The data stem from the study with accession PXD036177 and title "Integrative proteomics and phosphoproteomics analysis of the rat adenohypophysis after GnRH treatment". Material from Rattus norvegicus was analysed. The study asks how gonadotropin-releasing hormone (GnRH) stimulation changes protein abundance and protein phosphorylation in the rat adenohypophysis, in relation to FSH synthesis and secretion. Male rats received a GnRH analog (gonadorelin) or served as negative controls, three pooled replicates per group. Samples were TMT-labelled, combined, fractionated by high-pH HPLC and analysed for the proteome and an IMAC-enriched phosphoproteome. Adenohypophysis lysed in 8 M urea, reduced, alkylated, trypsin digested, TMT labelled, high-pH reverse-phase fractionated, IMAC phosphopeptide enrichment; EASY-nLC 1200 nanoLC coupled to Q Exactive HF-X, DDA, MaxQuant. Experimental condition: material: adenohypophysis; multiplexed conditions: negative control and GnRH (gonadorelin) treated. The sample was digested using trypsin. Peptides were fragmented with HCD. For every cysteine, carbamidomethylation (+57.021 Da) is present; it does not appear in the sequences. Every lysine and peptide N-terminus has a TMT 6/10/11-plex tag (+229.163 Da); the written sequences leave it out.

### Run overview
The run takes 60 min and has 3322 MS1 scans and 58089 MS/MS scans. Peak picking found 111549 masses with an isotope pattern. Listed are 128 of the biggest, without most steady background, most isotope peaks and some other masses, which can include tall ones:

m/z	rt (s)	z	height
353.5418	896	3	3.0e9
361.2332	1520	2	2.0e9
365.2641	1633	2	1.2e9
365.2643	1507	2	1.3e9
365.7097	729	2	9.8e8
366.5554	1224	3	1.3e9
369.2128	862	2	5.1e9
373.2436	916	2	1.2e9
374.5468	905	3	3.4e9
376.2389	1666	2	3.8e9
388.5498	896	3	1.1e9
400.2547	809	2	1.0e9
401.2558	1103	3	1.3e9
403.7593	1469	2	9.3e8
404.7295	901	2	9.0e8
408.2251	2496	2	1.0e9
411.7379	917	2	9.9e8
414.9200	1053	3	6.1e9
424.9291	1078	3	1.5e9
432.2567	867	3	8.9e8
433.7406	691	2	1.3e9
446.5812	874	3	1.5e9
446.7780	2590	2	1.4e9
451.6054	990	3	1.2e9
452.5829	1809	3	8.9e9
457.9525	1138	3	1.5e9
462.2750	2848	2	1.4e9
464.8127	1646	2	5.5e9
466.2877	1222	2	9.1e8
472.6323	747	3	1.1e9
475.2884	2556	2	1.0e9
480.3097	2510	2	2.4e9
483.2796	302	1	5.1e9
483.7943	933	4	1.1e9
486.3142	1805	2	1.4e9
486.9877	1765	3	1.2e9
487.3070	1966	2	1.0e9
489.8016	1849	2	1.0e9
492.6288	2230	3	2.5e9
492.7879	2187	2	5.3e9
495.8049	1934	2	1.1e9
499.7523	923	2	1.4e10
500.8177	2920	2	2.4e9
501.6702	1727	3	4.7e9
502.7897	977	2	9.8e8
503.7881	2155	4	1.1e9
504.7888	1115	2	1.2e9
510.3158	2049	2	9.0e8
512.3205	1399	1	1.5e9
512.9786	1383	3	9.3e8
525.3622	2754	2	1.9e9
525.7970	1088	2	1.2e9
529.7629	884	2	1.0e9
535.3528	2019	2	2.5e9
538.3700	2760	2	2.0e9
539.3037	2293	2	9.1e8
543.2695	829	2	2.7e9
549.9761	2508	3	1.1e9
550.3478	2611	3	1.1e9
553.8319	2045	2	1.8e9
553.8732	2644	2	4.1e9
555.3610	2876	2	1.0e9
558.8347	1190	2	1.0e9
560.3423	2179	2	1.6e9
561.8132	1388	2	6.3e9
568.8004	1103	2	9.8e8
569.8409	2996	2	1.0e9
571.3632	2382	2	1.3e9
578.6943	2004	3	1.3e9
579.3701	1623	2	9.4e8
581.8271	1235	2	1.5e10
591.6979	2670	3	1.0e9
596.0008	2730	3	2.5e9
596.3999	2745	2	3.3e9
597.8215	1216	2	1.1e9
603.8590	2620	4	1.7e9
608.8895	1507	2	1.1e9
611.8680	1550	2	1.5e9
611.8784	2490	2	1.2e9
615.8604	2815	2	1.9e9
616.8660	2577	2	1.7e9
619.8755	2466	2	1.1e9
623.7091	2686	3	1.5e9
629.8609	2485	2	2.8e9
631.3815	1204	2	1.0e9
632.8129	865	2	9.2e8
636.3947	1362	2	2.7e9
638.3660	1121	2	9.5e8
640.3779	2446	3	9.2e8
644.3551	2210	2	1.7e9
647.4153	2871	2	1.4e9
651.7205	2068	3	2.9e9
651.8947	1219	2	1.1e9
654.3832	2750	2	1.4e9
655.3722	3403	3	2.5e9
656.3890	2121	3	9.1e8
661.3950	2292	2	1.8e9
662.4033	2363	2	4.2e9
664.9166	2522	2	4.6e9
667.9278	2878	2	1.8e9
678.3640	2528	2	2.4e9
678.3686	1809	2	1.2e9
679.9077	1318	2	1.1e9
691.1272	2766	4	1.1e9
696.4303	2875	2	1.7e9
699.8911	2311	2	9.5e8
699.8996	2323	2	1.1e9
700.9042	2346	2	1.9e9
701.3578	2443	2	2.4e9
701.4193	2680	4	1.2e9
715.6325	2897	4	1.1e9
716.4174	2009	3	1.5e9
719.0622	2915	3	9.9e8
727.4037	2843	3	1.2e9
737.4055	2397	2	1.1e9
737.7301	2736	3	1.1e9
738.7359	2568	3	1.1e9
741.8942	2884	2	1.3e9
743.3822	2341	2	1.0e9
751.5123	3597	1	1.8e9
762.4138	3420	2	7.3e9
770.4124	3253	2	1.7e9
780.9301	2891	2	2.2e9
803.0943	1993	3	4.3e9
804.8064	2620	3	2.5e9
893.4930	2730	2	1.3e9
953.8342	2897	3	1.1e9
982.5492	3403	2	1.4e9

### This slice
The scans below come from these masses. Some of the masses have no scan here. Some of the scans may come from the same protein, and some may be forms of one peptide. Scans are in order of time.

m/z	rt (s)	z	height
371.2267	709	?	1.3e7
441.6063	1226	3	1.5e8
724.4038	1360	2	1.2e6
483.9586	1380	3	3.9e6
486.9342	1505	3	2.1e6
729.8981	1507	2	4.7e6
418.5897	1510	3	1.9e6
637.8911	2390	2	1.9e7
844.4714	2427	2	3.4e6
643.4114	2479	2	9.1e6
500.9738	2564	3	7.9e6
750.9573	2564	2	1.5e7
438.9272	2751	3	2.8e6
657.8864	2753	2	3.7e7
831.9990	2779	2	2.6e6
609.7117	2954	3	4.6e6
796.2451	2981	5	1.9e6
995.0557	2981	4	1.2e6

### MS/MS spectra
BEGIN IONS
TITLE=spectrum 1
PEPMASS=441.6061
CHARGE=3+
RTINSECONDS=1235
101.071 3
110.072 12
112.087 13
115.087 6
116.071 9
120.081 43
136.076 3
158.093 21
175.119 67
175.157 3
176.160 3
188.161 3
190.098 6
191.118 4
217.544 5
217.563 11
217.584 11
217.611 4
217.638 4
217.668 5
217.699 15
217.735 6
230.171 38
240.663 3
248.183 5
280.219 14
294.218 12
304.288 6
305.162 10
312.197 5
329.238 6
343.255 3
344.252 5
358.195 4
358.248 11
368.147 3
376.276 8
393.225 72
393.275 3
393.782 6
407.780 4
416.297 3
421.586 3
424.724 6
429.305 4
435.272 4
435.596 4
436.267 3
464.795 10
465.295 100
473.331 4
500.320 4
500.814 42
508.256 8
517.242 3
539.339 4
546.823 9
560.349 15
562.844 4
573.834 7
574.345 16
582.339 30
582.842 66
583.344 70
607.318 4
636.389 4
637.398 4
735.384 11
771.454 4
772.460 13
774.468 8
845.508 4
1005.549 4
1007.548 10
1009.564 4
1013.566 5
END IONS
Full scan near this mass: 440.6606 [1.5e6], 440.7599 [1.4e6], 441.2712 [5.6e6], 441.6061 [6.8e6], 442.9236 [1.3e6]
Peptide: unassigned

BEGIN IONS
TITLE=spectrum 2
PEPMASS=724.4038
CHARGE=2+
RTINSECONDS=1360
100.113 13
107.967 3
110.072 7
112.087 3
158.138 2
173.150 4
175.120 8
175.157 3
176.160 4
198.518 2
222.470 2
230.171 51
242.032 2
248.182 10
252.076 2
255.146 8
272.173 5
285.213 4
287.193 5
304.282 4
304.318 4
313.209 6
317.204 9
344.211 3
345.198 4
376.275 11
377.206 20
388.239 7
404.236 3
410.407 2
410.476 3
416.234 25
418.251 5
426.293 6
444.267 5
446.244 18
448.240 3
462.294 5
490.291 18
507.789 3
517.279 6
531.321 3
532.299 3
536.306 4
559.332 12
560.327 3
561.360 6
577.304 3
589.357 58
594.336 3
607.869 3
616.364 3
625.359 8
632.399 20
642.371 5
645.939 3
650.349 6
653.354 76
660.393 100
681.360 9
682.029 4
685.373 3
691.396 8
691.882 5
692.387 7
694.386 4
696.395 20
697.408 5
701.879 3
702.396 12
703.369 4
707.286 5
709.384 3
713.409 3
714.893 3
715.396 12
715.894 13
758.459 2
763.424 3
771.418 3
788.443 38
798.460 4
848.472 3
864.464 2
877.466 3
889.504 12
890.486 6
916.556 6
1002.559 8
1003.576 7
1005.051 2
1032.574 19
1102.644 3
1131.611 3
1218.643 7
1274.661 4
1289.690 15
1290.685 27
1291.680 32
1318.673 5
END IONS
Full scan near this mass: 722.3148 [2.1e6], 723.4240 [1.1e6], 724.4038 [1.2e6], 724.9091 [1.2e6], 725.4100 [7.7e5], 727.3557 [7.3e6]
Peptide: GEPATLNCK, probability 90%
Fragment ions: y1 = 376.275 | y2 = 536.306 | y3 = 650.349 | y4 = 763.424 | y7 = 1032.574 | b1 = 287.193 | b2 = 416.234 | b5 = 685.373 | b6 = 798.460 | y7-H2O²⁺ = 507.789 | a2 = 388.239 | p-H2O²⁺ = 715.396 | p-NH3²⁺ = 715.894 | tag ion = 230.171
Apparently also in the isolation window: SEITPPPPQPR, 2+, precursor 724.41. Ions: y1 = 175.120 | y2 = 272.173 | b2 = 446.244 | b3 = 559.332 | y5 = 594.336 | y7 = 788.443 | y10 = 1131.611

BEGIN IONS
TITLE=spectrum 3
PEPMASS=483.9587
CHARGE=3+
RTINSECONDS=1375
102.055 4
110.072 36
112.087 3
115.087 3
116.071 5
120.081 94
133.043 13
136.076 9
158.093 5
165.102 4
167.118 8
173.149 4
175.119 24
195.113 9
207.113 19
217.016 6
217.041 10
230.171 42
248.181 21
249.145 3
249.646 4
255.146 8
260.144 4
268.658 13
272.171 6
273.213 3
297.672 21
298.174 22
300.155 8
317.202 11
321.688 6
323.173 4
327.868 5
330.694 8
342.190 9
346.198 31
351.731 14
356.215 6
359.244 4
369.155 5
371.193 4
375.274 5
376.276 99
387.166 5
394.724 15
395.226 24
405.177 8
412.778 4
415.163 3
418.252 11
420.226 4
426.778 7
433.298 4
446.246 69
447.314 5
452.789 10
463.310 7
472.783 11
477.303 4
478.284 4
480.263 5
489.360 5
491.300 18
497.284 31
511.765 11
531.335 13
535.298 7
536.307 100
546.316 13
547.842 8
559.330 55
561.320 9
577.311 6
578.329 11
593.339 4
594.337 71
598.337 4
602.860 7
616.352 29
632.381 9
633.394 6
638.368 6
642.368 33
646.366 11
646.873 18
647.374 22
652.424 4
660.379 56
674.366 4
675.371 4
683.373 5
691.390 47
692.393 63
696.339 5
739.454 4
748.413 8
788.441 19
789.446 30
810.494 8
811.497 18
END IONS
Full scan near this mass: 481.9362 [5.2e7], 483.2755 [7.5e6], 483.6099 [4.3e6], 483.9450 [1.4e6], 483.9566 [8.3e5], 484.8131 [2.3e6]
Peptide: KDNQFLAR, probability 95%
Fragment ions: y1 = 175.119 | y3 = 359.244 | y6 = 748.413 | b2²⁺ = 351.731 | b4²⁺ = 472.783 | b5²⁺ = 546.316 | b6²⁺ = 602.860 | y1-NH3 = 158.093 | p-NH3³⁺ = 478.284 | imm. R-NH3 = 112.087 | imm. F = 120.081 | tag ion = 230.171
Apparently also in the isolation window: SEITPPPPQPR, 3+, precursor 483.28. Ions: y2 = 272.171 | b2 = 446.246 | y4 = 497.284 | b3 = 559.330 | y5 = 594.337 | b4 = 660.379 | y6 = 691.390 | y7 = 788.441

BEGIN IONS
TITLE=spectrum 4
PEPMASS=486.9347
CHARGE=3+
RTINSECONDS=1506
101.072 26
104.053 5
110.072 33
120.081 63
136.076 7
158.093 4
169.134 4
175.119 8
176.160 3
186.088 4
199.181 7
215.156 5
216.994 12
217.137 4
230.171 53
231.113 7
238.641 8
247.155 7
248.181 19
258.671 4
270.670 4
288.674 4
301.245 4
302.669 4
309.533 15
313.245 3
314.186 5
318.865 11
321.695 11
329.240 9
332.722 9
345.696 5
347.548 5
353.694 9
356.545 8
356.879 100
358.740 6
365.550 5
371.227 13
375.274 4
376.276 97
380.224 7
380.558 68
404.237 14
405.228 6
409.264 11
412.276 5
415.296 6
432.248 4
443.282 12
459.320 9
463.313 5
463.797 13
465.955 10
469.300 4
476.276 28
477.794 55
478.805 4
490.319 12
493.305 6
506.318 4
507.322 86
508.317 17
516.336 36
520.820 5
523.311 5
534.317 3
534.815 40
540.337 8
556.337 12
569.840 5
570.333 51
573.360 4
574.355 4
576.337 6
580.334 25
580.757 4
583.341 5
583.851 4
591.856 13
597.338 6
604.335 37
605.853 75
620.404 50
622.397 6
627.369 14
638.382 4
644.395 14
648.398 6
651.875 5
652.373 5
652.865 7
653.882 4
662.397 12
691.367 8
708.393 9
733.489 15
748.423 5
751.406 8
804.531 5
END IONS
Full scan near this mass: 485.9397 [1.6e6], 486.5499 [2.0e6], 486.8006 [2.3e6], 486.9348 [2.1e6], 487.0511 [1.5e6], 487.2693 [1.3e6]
Peptide: VM[Oxidation]QFQGM[Oxidation]K, probability 99%
Fragment ions: y1 = 376.276 | y2 = 523.311 | y3 = 580.334 | y4 = 708.393 | b1 = 329.240 | b2 = 476.276 | b3 = 604.335 | b4 = 751.406 | y3-CH4SO = 516.336 | y4-CH4SO = 644.395 | y4-NH3 = 691.367 | b2-CH4SO = 412.276 | b3-CH4SO = 540.337 | a1 = 301.245 | a3 = 576.337 | imm. Q = 101.072 | imm. M = 104.053 | imm. F = 120.081 | tag ion = 230.171

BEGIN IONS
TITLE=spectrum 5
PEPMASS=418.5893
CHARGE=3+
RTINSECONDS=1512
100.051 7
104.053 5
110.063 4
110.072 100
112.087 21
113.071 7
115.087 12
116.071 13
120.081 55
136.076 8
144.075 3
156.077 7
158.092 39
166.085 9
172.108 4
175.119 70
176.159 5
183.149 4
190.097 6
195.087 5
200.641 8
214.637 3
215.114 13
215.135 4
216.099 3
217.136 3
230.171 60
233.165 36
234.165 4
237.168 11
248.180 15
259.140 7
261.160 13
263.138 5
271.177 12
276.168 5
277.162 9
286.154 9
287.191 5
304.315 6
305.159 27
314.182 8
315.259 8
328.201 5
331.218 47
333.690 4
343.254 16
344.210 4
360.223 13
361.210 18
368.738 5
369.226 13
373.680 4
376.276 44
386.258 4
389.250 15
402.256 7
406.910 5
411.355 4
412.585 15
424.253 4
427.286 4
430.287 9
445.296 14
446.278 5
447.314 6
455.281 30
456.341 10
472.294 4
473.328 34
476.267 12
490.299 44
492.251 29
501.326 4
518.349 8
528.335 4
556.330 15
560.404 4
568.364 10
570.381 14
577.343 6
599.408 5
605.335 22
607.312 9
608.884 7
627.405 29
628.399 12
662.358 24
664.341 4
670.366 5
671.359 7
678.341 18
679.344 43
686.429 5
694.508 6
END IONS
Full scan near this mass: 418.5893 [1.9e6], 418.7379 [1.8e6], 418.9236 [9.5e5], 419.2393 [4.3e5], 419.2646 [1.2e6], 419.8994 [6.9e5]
Peptide: ILNGHTLTR, probability 99%
Fragment ions: y1 = 175.119 | y2 = 276.168 | y3 = 389.250 | y4 = 490.299 | y5²⁺ = 314.182 | b1 = 343.254 | b2 = 456.341 | b3 = 570.381 | b4 = 627.405 | y1-NH3 = 158.092 | y2-NH3 = 259.140 | y6-H2O²⁺ = 333.690 | b6-H2O²⁺ = 424.253 | a1 = 315.259 | a4 = 599.408 | p-H2O³⁺ = 412.585 | imm. H = 110.072 | imm. R-NH3 = 112.087 | tag ion = 230.171

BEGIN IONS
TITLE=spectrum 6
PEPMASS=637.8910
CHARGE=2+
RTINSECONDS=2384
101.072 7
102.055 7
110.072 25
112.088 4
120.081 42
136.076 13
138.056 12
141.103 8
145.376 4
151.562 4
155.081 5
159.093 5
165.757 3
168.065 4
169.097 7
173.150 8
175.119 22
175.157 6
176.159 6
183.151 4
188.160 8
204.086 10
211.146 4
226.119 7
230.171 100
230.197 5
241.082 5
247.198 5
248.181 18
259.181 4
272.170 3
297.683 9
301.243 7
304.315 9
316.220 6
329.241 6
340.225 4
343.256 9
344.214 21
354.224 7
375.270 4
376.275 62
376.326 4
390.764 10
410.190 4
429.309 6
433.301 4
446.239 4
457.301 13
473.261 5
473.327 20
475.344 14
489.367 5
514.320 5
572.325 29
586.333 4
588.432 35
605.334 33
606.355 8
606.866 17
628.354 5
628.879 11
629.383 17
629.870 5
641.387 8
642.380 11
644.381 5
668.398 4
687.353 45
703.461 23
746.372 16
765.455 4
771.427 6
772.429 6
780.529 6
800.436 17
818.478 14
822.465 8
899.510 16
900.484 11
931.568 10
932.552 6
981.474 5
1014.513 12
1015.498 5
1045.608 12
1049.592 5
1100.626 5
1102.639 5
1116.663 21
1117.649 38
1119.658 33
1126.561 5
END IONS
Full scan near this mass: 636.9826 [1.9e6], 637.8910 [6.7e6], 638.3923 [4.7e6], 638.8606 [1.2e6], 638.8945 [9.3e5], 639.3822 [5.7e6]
Peptide: NLDDLVK, probability 60%; else NIDDLVK, probability 35%
Fragment ions under the best match: y1 = 376.275 | y2 = 475.344 | y3 = 588.432 | y4 = 703.461 | y5 = 818.478 | y6 = 931.568 | b1 = 344.214 | b2 = 457.301 | b3 = 572.325 | b4 = 687.353 | b5 = 800.436 | b6 = 899.510 | a1 = 316.220 | a2 = 429.309 | p-H2O²⁺ = 628.879 | p-NH3²⁺ = 629.383 | tag ion = 230.171

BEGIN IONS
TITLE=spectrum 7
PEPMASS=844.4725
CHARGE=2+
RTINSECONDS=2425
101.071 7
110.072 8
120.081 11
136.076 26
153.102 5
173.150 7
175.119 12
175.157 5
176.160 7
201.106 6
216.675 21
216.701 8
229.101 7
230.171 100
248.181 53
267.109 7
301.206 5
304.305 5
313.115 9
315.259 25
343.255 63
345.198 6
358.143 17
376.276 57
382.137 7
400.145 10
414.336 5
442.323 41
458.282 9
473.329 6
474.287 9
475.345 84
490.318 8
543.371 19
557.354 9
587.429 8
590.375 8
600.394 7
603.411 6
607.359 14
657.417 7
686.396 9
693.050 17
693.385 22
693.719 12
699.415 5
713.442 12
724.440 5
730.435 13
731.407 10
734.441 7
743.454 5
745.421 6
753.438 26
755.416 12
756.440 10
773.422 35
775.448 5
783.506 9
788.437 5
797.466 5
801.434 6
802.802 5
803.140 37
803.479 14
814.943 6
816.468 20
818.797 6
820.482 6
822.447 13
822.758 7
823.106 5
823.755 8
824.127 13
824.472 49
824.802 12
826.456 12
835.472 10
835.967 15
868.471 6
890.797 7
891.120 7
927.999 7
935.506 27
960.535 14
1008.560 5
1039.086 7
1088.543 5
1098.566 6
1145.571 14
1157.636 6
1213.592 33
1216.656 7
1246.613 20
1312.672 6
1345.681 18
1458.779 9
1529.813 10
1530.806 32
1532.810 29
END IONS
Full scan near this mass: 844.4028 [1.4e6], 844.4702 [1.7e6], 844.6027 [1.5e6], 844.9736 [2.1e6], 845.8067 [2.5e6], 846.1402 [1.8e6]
Peptide: LVTGGYDYDVK, probability 99%
Fragment ions: y1 = 376.276 | y2 = 475.345 | y3 = 590.375 | y4 = 753.438 | y5 = 868.471 | y7 = 1088.543 | y8 = 1145.571 | y9 = 1246.613 | y10 = 1345.681 | b1 = 343.255 | b2 = 442.323 | b3 = 543.371 | b4 = 600.394 | b5 = 657.417 | b6 = 820.482 | b7 = 935.506 | b8 = 1098.566 | b9 = 1213.592 | b10 = 1312.672 | a1 = 315.259 | a2 = 414.336 | p-H2O²⁺ = 835.472 | p-NH3²⁺ = 835.967 | imm. Y = 136.076 | tag ion = 230.171

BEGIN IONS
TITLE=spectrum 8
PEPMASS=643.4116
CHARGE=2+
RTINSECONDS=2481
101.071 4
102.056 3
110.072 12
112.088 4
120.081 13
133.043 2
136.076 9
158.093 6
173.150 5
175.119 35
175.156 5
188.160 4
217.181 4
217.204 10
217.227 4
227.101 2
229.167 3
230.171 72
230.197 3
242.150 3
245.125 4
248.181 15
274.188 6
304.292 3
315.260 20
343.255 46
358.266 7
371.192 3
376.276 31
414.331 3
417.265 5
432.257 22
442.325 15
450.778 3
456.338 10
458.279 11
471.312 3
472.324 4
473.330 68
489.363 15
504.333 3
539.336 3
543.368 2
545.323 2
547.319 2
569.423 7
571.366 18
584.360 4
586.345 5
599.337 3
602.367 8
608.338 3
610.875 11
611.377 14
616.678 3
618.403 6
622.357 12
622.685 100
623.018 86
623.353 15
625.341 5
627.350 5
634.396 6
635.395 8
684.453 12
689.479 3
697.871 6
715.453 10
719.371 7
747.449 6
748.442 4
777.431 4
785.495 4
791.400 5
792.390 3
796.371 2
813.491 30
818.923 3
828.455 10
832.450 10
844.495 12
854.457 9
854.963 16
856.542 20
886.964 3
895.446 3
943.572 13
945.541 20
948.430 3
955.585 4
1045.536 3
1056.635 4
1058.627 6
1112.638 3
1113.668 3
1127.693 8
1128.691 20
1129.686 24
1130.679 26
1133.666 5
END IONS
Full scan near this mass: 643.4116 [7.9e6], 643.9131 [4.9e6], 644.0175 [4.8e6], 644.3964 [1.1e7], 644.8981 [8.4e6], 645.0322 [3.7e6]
Peptide: LVELEPK, probability 99%
Fragment ions: y1 = 376.276 | y2 = 473.330 | y3 = 602.367 | y4 = 715.453 | y5 = 844.495 | y6 = 943.572 | b1 = 343.255 | b2 = 442.325 | b3 = 571.366 | b4 = 684.453 | b5 = 813.491 | y1-H2O = 358.266 | y3-H2O = 584.360 | a1 = 315.260 | a2 = 414.331 | a3 = 543.368 | a5 = 785.495 | p-H2O²⁺ = 634.396 | imm. E = 102.056 | tag ion = 230.171

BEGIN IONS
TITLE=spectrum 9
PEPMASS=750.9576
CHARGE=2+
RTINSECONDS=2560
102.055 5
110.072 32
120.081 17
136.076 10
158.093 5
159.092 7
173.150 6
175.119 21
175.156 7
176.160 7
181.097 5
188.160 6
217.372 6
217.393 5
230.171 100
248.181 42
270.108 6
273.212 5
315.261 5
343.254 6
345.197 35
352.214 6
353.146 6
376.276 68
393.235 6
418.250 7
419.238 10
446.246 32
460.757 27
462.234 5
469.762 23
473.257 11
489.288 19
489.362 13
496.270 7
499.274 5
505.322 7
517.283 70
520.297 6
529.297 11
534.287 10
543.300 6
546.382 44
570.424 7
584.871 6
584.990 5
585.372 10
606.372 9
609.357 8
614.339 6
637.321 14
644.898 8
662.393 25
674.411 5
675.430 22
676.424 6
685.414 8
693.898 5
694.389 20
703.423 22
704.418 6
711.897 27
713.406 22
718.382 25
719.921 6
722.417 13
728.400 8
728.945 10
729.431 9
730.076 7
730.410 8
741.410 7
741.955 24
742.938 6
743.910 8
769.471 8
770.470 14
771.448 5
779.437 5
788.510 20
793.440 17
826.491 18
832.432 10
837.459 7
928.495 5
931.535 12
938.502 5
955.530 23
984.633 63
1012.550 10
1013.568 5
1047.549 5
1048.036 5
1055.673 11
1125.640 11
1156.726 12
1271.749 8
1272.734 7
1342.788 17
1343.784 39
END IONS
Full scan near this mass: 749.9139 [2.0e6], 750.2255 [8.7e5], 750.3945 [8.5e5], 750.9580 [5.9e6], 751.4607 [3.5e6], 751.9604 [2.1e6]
Peptide: DTAPVLEGLK, probability 99%
Fragment ions: y1 = 376.276 | y2 = 489.362 | y3 = 546.382 | y4 = 675.430 | y5 = 788.510 | y7 = 984.633 | y8 = 1055.673 | y9 = 1156.726 | b1 = 345.197 | b2 = 446.246 | b3 = 517.283 | b4 = 614.339 | b5 = 713.406 | b6 = 826.491 | b7 = 955.530 | b8 = 1012.550 | b9 = 1125.640 | b3-H2O = 499.274 | a2 = 418.250 | a3 = 489.288 | a5 = 685.414 | p-H2O²⁺ = 741.955 | imm. E = 102.055 | tag ion = 230.171

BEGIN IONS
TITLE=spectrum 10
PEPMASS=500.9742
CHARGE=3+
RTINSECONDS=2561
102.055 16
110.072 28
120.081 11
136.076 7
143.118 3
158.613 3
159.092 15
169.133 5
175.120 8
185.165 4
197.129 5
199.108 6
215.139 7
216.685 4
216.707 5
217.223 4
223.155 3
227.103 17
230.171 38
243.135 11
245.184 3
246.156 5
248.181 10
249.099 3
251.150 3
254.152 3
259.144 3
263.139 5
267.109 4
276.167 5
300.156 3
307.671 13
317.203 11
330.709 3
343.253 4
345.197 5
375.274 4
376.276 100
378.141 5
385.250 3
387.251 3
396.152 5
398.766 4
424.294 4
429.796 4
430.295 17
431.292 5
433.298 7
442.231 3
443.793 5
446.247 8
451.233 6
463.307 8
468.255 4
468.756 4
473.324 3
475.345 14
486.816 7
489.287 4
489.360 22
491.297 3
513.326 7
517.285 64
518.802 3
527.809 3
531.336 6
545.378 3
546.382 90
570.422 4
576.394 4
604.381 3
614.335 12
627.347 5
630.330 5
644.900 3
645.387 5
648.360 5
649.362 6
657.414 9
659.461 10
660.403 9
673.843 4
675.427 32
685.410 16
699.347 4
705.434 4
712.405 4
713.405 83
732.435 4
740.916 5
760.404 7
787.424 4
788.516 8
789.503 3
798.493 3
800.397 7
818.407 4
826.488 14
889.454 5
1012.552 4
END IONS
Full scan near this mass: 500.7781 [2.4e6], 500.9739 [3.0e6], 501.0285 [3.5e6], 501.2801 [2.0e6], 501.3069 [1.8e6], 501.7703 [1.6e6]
Same neutral mass as scan 9, in a different charge state and at about the same time. The peaks in common include that scan's b5, b6, b8, y1, y2, y3, y4 and y5.
Peptide: DTAPVLEGLK, probability 99%
Fragment ions: y1 = 376.276 | y2 = 489.360 | y2²⁺ = 245.184 | y3 = 546.382 | y4 = 675.427 | y5 = 788.516 | b1 = 345.197 | b2 = 446.247 | b3 = 517.285 | b4 = 614.335 | b5 = 713.405 | b6 = 826.488 | b8 = 1012.552 | y4-H2O = 657.414 | a1 = 317.203 | a3 = 489.287 | a5 = 685.410 | a6 = 798.493 | internal PV-CO = 169.133 | internal PV = 197.129 | internal LE-CO = 215.139 | internal LE = 243.135 | internal LEG = 300.156 | imm. E = 102.055 | tag ion = 230.171

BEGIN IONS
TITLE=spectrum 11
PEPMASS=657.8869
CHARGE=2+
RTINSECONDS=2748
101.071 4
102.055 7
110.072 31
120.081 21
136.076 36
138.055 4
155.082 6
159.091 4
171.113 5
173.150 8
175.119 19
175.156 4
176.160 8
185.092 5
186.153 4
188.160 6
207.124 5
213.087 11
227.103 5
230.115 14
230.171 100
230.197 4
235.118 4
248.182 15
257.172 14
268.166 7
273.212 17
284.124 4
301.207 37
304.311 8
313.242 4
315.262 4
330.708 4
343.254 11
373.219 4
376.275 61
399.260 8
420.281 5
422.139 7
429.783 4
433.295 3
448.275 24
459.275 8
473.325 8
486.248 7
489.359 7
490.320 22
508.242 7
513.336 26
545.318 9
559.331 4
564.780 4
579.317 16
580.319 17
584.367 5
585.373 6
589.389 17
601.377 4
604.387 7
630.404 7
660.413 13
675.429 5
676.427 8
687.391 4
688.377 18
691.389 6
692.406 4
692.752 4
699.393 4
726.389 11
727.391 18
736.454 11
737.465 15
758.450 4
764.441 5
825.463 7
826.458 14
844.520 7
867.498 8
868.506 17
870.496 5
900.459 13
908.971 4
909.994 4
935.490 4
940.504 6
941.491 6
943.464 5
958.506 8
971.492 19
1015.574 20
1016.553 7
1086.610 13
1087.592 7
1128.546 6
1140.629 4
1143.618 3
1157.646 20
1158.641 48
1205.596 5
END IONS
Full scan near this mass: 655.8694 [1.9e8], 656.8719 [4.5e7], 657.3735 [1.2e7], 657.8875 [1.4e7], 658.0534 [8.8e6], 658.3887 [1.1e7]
Peptide: AFMFVNK, probability 99%
Fragment ions: y1 = 376.275 | y2 = 490.320 | y3 = 589.389 | y4 = 736.454 | y5 = 867.498 | b1 = 301.207 | b2 = 448.275 | b3 = 579.317 | b4 = 726.389 | b5 = 825.463 | a1 = 273.212 | a2 = 420.281 | imm. F = 120.081 | tag ion = 230.171

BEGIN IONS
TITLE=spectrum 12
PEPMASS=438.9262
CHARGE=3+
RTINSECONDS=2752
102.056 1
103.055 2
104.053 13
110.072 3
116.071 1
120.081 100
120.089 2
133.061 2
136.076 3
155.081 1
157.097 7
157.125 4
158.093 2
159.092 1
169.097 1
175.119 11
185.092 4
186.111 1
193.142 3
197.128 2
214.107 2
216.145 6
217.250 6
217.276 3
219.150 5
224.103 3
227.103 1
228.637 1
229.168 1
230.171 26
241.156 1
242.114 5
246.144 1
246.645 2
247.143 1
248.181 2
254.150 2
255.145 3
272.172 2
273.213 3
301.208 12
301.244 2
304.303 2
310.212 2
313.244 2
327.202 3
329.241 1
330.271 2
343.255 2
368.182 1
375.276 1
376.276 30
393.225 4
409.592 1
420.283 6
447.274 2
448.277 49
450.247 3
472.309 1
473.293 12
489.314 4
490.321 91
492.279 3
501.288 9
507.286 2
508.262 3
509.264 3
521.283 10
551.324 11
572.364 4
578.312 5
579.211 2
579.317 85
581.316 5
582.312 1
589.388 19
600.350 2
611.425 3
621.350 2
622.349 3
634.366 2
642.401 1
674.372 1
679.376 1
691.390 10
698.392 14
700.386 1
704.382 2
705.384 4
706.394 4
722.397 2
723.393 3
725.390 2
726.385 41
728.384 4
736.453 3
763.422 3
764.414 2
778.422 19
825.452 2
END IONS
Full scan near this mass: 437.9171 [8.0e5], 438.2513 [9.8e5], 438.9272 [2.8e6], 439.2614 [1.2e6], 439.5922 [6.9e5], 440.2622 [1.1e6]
Same neutral mass as scan 11, in a different charge state and at about the same time. Shared peaks include that scan's b2, b3, b4, b5, y1, y2, y3 and y4.
Peptide: AFMFVNK, probability 98%
Fragment ions: y1 = 376.276 | y2 = 490.321 | y3 = 589.388 | y4 = 736.453 | b1 = 301.208 | b2 = 448.277 | b3 = 579.317 | b4 = 726.385 | b5 = 825.452 | y2-H2O = 472.309 | y2-NH3 = 473.293 | y3-NH3 = 572.364 | a1 = 273.213 | a2 = 420.283 | a3 = 551.324 | a4 = 698.392 | internal FV-CO = 219.150 | internal FV = 247.143 | imm. M = 104.053 | imm. F = 120.081 | tag ion = 230.171

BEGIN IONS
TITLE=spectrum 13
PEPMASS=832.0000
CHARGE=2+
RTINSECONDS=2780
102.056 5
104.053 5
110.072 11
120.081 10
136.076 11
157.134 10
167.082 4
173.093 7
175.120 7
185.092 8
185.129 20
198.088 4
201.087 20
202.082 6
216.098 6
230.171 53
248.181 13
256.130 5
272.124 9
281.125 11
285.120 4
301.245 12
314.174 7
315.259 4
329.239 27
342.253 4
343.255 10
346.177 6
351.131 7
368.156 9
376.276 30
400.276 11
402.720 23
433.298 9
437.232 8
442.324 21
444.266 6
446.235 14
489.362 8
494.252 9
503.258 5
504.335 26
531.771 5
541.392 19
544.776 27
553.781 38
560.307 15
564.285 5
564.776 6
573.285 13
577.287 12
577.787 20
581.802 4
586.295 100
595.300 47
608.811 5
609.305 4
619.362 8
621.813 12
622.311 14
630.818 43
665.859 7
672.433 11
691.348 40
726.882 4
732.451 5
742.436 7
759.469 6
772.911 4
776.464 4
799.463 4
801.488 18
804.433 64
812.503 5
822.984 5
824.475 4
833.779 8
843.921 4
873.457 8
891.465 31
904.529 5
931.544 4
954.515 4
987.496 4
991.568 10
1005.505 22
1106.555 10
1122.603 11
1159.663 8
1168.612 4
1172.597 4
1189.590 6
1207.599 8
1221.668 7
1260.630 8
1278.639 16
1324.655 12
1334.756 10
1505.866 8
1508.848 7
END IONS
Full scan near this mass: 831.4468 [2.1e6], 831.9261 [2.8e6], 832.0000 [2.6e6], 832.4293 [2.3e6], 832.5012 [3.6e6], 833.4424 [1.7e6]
Peptide: VIVMSATLDAGK, probability 99%
Fragment ions: y1 = 376.276 | y2 = 433.298 | y3 = 504.335 | y4 = 619.362 | y5 = 732.451 | y7 = 904.529 | y8 = 991.568 | y9 = 1122.603 | y10 = 1221.668 | y11 = 1334.756 | b1 = 329.239 | b2 = 442.324 | b3 = 541.392 | b4 = 672.433 | b5 = 759.469 | b7 = 931.544 | b9 = 1159.663 | a1 = 301.245 | imm. M = 104.053 | tag ion = 230.171

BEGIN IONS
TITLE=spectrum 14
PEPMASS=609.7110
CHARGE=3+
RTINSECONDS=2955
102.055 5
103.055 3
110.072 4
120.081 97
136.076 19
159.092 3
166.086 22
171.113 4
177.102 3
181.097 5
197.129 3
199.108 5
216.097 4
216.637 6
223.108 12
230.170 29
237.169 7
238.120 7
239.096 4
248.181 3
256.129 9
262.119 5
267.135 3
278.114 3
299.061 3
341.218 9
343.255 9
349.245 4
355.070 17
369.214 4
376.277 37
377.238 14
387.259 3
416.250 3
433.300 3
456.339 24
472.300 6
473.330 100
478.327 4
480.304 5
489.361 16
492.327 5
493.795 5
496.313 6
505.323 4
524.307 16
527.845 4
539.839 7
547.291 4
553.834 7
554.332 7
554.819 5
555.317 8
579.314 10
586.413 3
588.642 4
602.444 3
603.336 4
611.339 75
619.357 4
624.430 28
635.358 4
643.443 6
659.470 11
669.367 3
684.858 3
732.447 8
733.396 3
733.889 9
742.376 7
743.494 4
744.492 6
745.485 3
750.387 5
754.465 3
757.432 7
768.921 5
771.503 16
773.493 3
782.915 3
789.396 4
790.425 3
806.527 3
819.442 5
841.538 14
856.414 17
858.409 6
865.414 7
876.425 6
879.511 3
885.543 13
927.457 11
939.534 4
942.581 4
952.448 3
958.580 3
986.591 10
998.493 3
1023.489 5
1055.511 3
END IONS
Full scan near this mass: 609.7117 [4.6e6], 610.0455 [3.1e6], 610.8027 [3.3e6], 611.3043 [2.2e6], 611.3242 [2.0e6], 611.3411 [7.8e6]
Peptide: LLPAFNTPTGIPK, probability 99%
Fragment ions: y1 = 376.277 | y2 = 473.330 | y2²⁺ = 237.169 | y3 = 586.413 | y6 = 841.538 | y7 = 942.581 | b1 = 343.255 | b2 = 456.339 | b4 = 624.430 | b5 = 771.503 | b6 = 885.543 | b7 = 986.591 | internal PTG-H2O = 238.120 | internal PTG = 256.129 | internal PTGI = 369.214 | imm. F = 120.081 | tag ion = 230.170

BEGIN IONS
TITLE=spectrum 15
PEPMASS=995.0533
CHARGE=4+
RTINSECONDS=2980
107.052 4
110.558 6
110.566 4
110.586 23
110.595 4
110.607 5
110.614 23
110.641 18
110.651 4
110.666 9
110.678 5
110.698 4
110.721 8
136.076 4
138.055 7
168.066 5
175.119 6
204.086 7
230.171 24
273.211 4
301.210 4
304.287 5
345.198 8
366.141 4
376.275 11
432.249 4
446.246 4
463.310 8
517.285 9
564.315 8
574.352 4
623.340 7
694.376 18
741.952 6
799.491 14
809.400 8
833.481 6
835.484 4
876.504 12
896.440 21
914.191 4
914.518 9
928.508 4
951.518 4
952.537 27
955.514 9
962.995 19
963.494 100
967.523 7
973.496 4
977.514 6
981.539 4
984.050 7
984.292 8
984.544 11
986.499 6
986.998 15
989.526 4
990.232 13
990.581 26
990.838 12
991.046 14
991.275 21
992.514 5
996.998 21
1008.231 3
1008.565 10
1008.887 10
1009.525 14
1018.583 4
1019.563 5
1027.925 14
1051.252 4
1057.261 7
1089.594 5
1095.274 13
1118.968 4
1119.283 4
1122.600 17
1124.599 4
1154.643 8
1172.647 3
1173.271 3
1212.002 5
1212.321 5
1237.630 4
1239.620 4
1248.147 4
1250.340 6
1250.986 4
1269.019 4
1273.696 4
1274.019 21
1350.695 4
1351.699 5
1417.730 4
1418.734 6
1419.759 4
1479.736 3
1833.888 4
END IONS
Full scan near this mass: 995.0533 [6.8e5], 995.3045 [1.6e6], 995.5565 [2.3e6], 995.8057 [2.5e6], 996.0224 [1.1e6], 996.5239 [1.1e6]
Relative to scan 10, this peptide measures about 2476.28 Da heavier. The peaks in common include scan 10's b1, b2, b3 and y1.
Peptide: DTAPVLEGLKGEEITKEEIDILSDACSK, probability 99%
Fragment ions: y1 = 376.275 | y2 = 463.310 | y3 = 623.340 | y4 = 694.376 | y5 = 809.400 | y6 = 896.440 | y7 = 1009.525 | y8 = 1122.600 | y9 = 1237.630 | y10 = 1350.695 | y11 = 1479.736 | y18²⁺ = 1248.147 | y19³⁺ = 951.518 | y21³⁺ = 1008.231 | y22³⁺ = 1051.252 | b1 = 345.198 | b2 = 446.246 | b3 = 517.285 | b7 = 955.514 | b10²⁺ = 741.952 | b17³⁺ = 833.481 | b18³⁺ = 876.504 | b19³⁺ = 914.191 | b20³⁺ = 952.537 | b21³⁺ = 990.232 | b22³⁺ = 1027.925 | b24³⁺ = 1095.274 | b25³⁺ = 1118.968 | y18-NH3²⁺ = 1239.620 | b20-NH3²⁺ = 1419.759 | tag ion = 230.171 | b19³⁺ 13C = 914.518 | y21³⁺ 13C = 1008.565 | y10 13C = 1351.699

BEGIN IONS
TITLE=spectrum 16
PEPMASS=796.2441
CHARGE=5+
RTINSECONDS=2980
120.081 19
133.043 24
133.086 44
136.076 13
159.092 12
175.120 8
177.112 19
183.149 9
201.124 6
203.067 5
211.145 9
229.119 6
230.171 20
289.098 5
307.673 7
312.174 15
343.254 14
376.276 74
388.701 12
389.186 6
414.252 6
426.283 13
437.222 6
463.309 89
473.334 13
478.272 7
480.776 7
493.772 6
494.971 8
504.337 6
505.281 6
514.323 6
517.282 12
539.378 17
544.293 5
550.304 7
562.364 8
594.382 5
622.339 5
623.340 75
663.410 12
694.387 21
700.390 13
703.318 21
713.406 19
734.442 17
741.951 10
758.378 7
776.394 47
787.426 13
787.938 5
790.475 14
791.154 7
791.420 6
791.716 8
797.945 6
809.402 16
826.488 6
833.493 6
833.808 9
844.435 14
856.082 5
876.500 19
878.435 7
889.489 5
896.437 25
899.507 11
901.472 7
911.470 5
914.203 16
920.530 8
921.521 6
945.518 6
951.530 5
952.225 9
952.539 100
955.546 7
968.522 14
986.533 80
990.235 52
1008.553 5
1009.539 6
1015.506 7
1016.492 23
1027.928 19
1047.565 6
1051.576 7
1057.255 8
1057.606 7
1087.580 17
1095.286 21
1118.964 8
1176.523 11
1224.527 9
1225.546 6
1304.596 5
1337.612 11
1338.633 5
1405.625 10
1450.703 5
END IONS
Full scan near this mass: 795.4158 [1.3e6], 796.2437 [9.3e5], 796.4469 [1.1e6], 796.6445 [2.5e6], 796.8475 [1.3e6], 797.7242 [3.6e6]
Same neutral mass as scan 15, at another charge and at about the same time. The peaks in common include that scan's y1, y2, y3, y4, y5, y6, y7 and y19³⁺.
Peptide: DTAPVLEGLKGEEITKEEIDILSDACSK, probability 99%
Fragment ions: y1 = 376.276 | y2 = 463.309 | y3 = 623.340 | y3²⁺ = 312.174 | y4 = 694.387 | y5 = 809.402 | y6 = 896.437 | y7 = 1009.539 | y19³⁺ = 951.530 | b3 = 517.282 | b5 = 713.406 | b6 = 826.488 | b7 = 955.546 | b10²⁺ = 741.951 | b13²⁺ = 899.507 | b16³⁺ = 790.475 | b17³⁺ = 833.493 | b18³⁺ = 876.500 | b19³⁺ = 914.203 | b20³⁺ = 952.539 | b21³⁺ = 990.235 | b22³⁺ = 1027.928 | b24³⁺ = 1095.286 | b25³⁺ = 1118.964 | y6-H2O = 878.435 | internal LS = 201.124 | internal SD = 203.067 | internal ID = 229.119 | imm. C(cam) = 133.043 | tag ion = 230.171

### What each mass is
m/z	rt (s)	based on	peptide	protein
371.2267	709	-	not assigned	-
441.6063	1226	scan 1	not assigned	-
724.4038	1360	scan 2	GEPATLNCK	Robo1
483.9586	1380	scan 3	KDNQFLAR	Nop14
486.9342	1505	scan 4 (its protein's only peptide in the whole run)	VM[Oxidation]QFQGM[Oxidation]K	Lgmn (rests on one peptide)
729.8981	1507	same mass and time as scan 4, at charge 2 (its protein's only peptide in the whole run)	VM[Oxidation]QFQGM[Oxidation]K	Lgmn (rests on one peptide)
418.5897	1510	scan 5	ILNGHTLTR	Letm1
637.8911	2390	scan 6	NLDDLVK (I or L uncertain)	Letm1
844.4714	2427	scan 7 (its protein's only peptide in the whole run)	LVTGGYDYDVK	Wdr70 (rests on one peptide)
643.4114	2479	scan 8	LVELEPK	Nsmce3
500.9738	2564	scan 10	DTAPVLEGLK	Letm1
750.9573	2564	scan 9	DTAPVLEGLK	Letm1
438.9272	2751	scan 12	AFMFVNK	Spart
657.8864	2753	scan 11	AFMFVNK	Spart
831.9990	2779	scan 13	VIVMSATLDAGK	Dhx15
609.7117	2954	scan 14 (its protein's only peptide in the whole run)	LLPAFNTPTGIPK	Man1c1 (rests on one peptide)
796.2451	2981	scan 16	DTAPVLEGLKGEEITKEEIDILSDACSK	Letm1
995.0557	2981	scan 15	DTAPVLEGLKGEEITKEEIDILSDACSK	Letm1

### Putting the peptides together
- Scans 5, 6, 9, 10, 15 and 16: 4 peptides of Mitochondrial proton/calcium exchanger protein (Letm1, Q5XIN6). These scans cover residues 184-192, 526-553 and 684-690 of its 739 residues.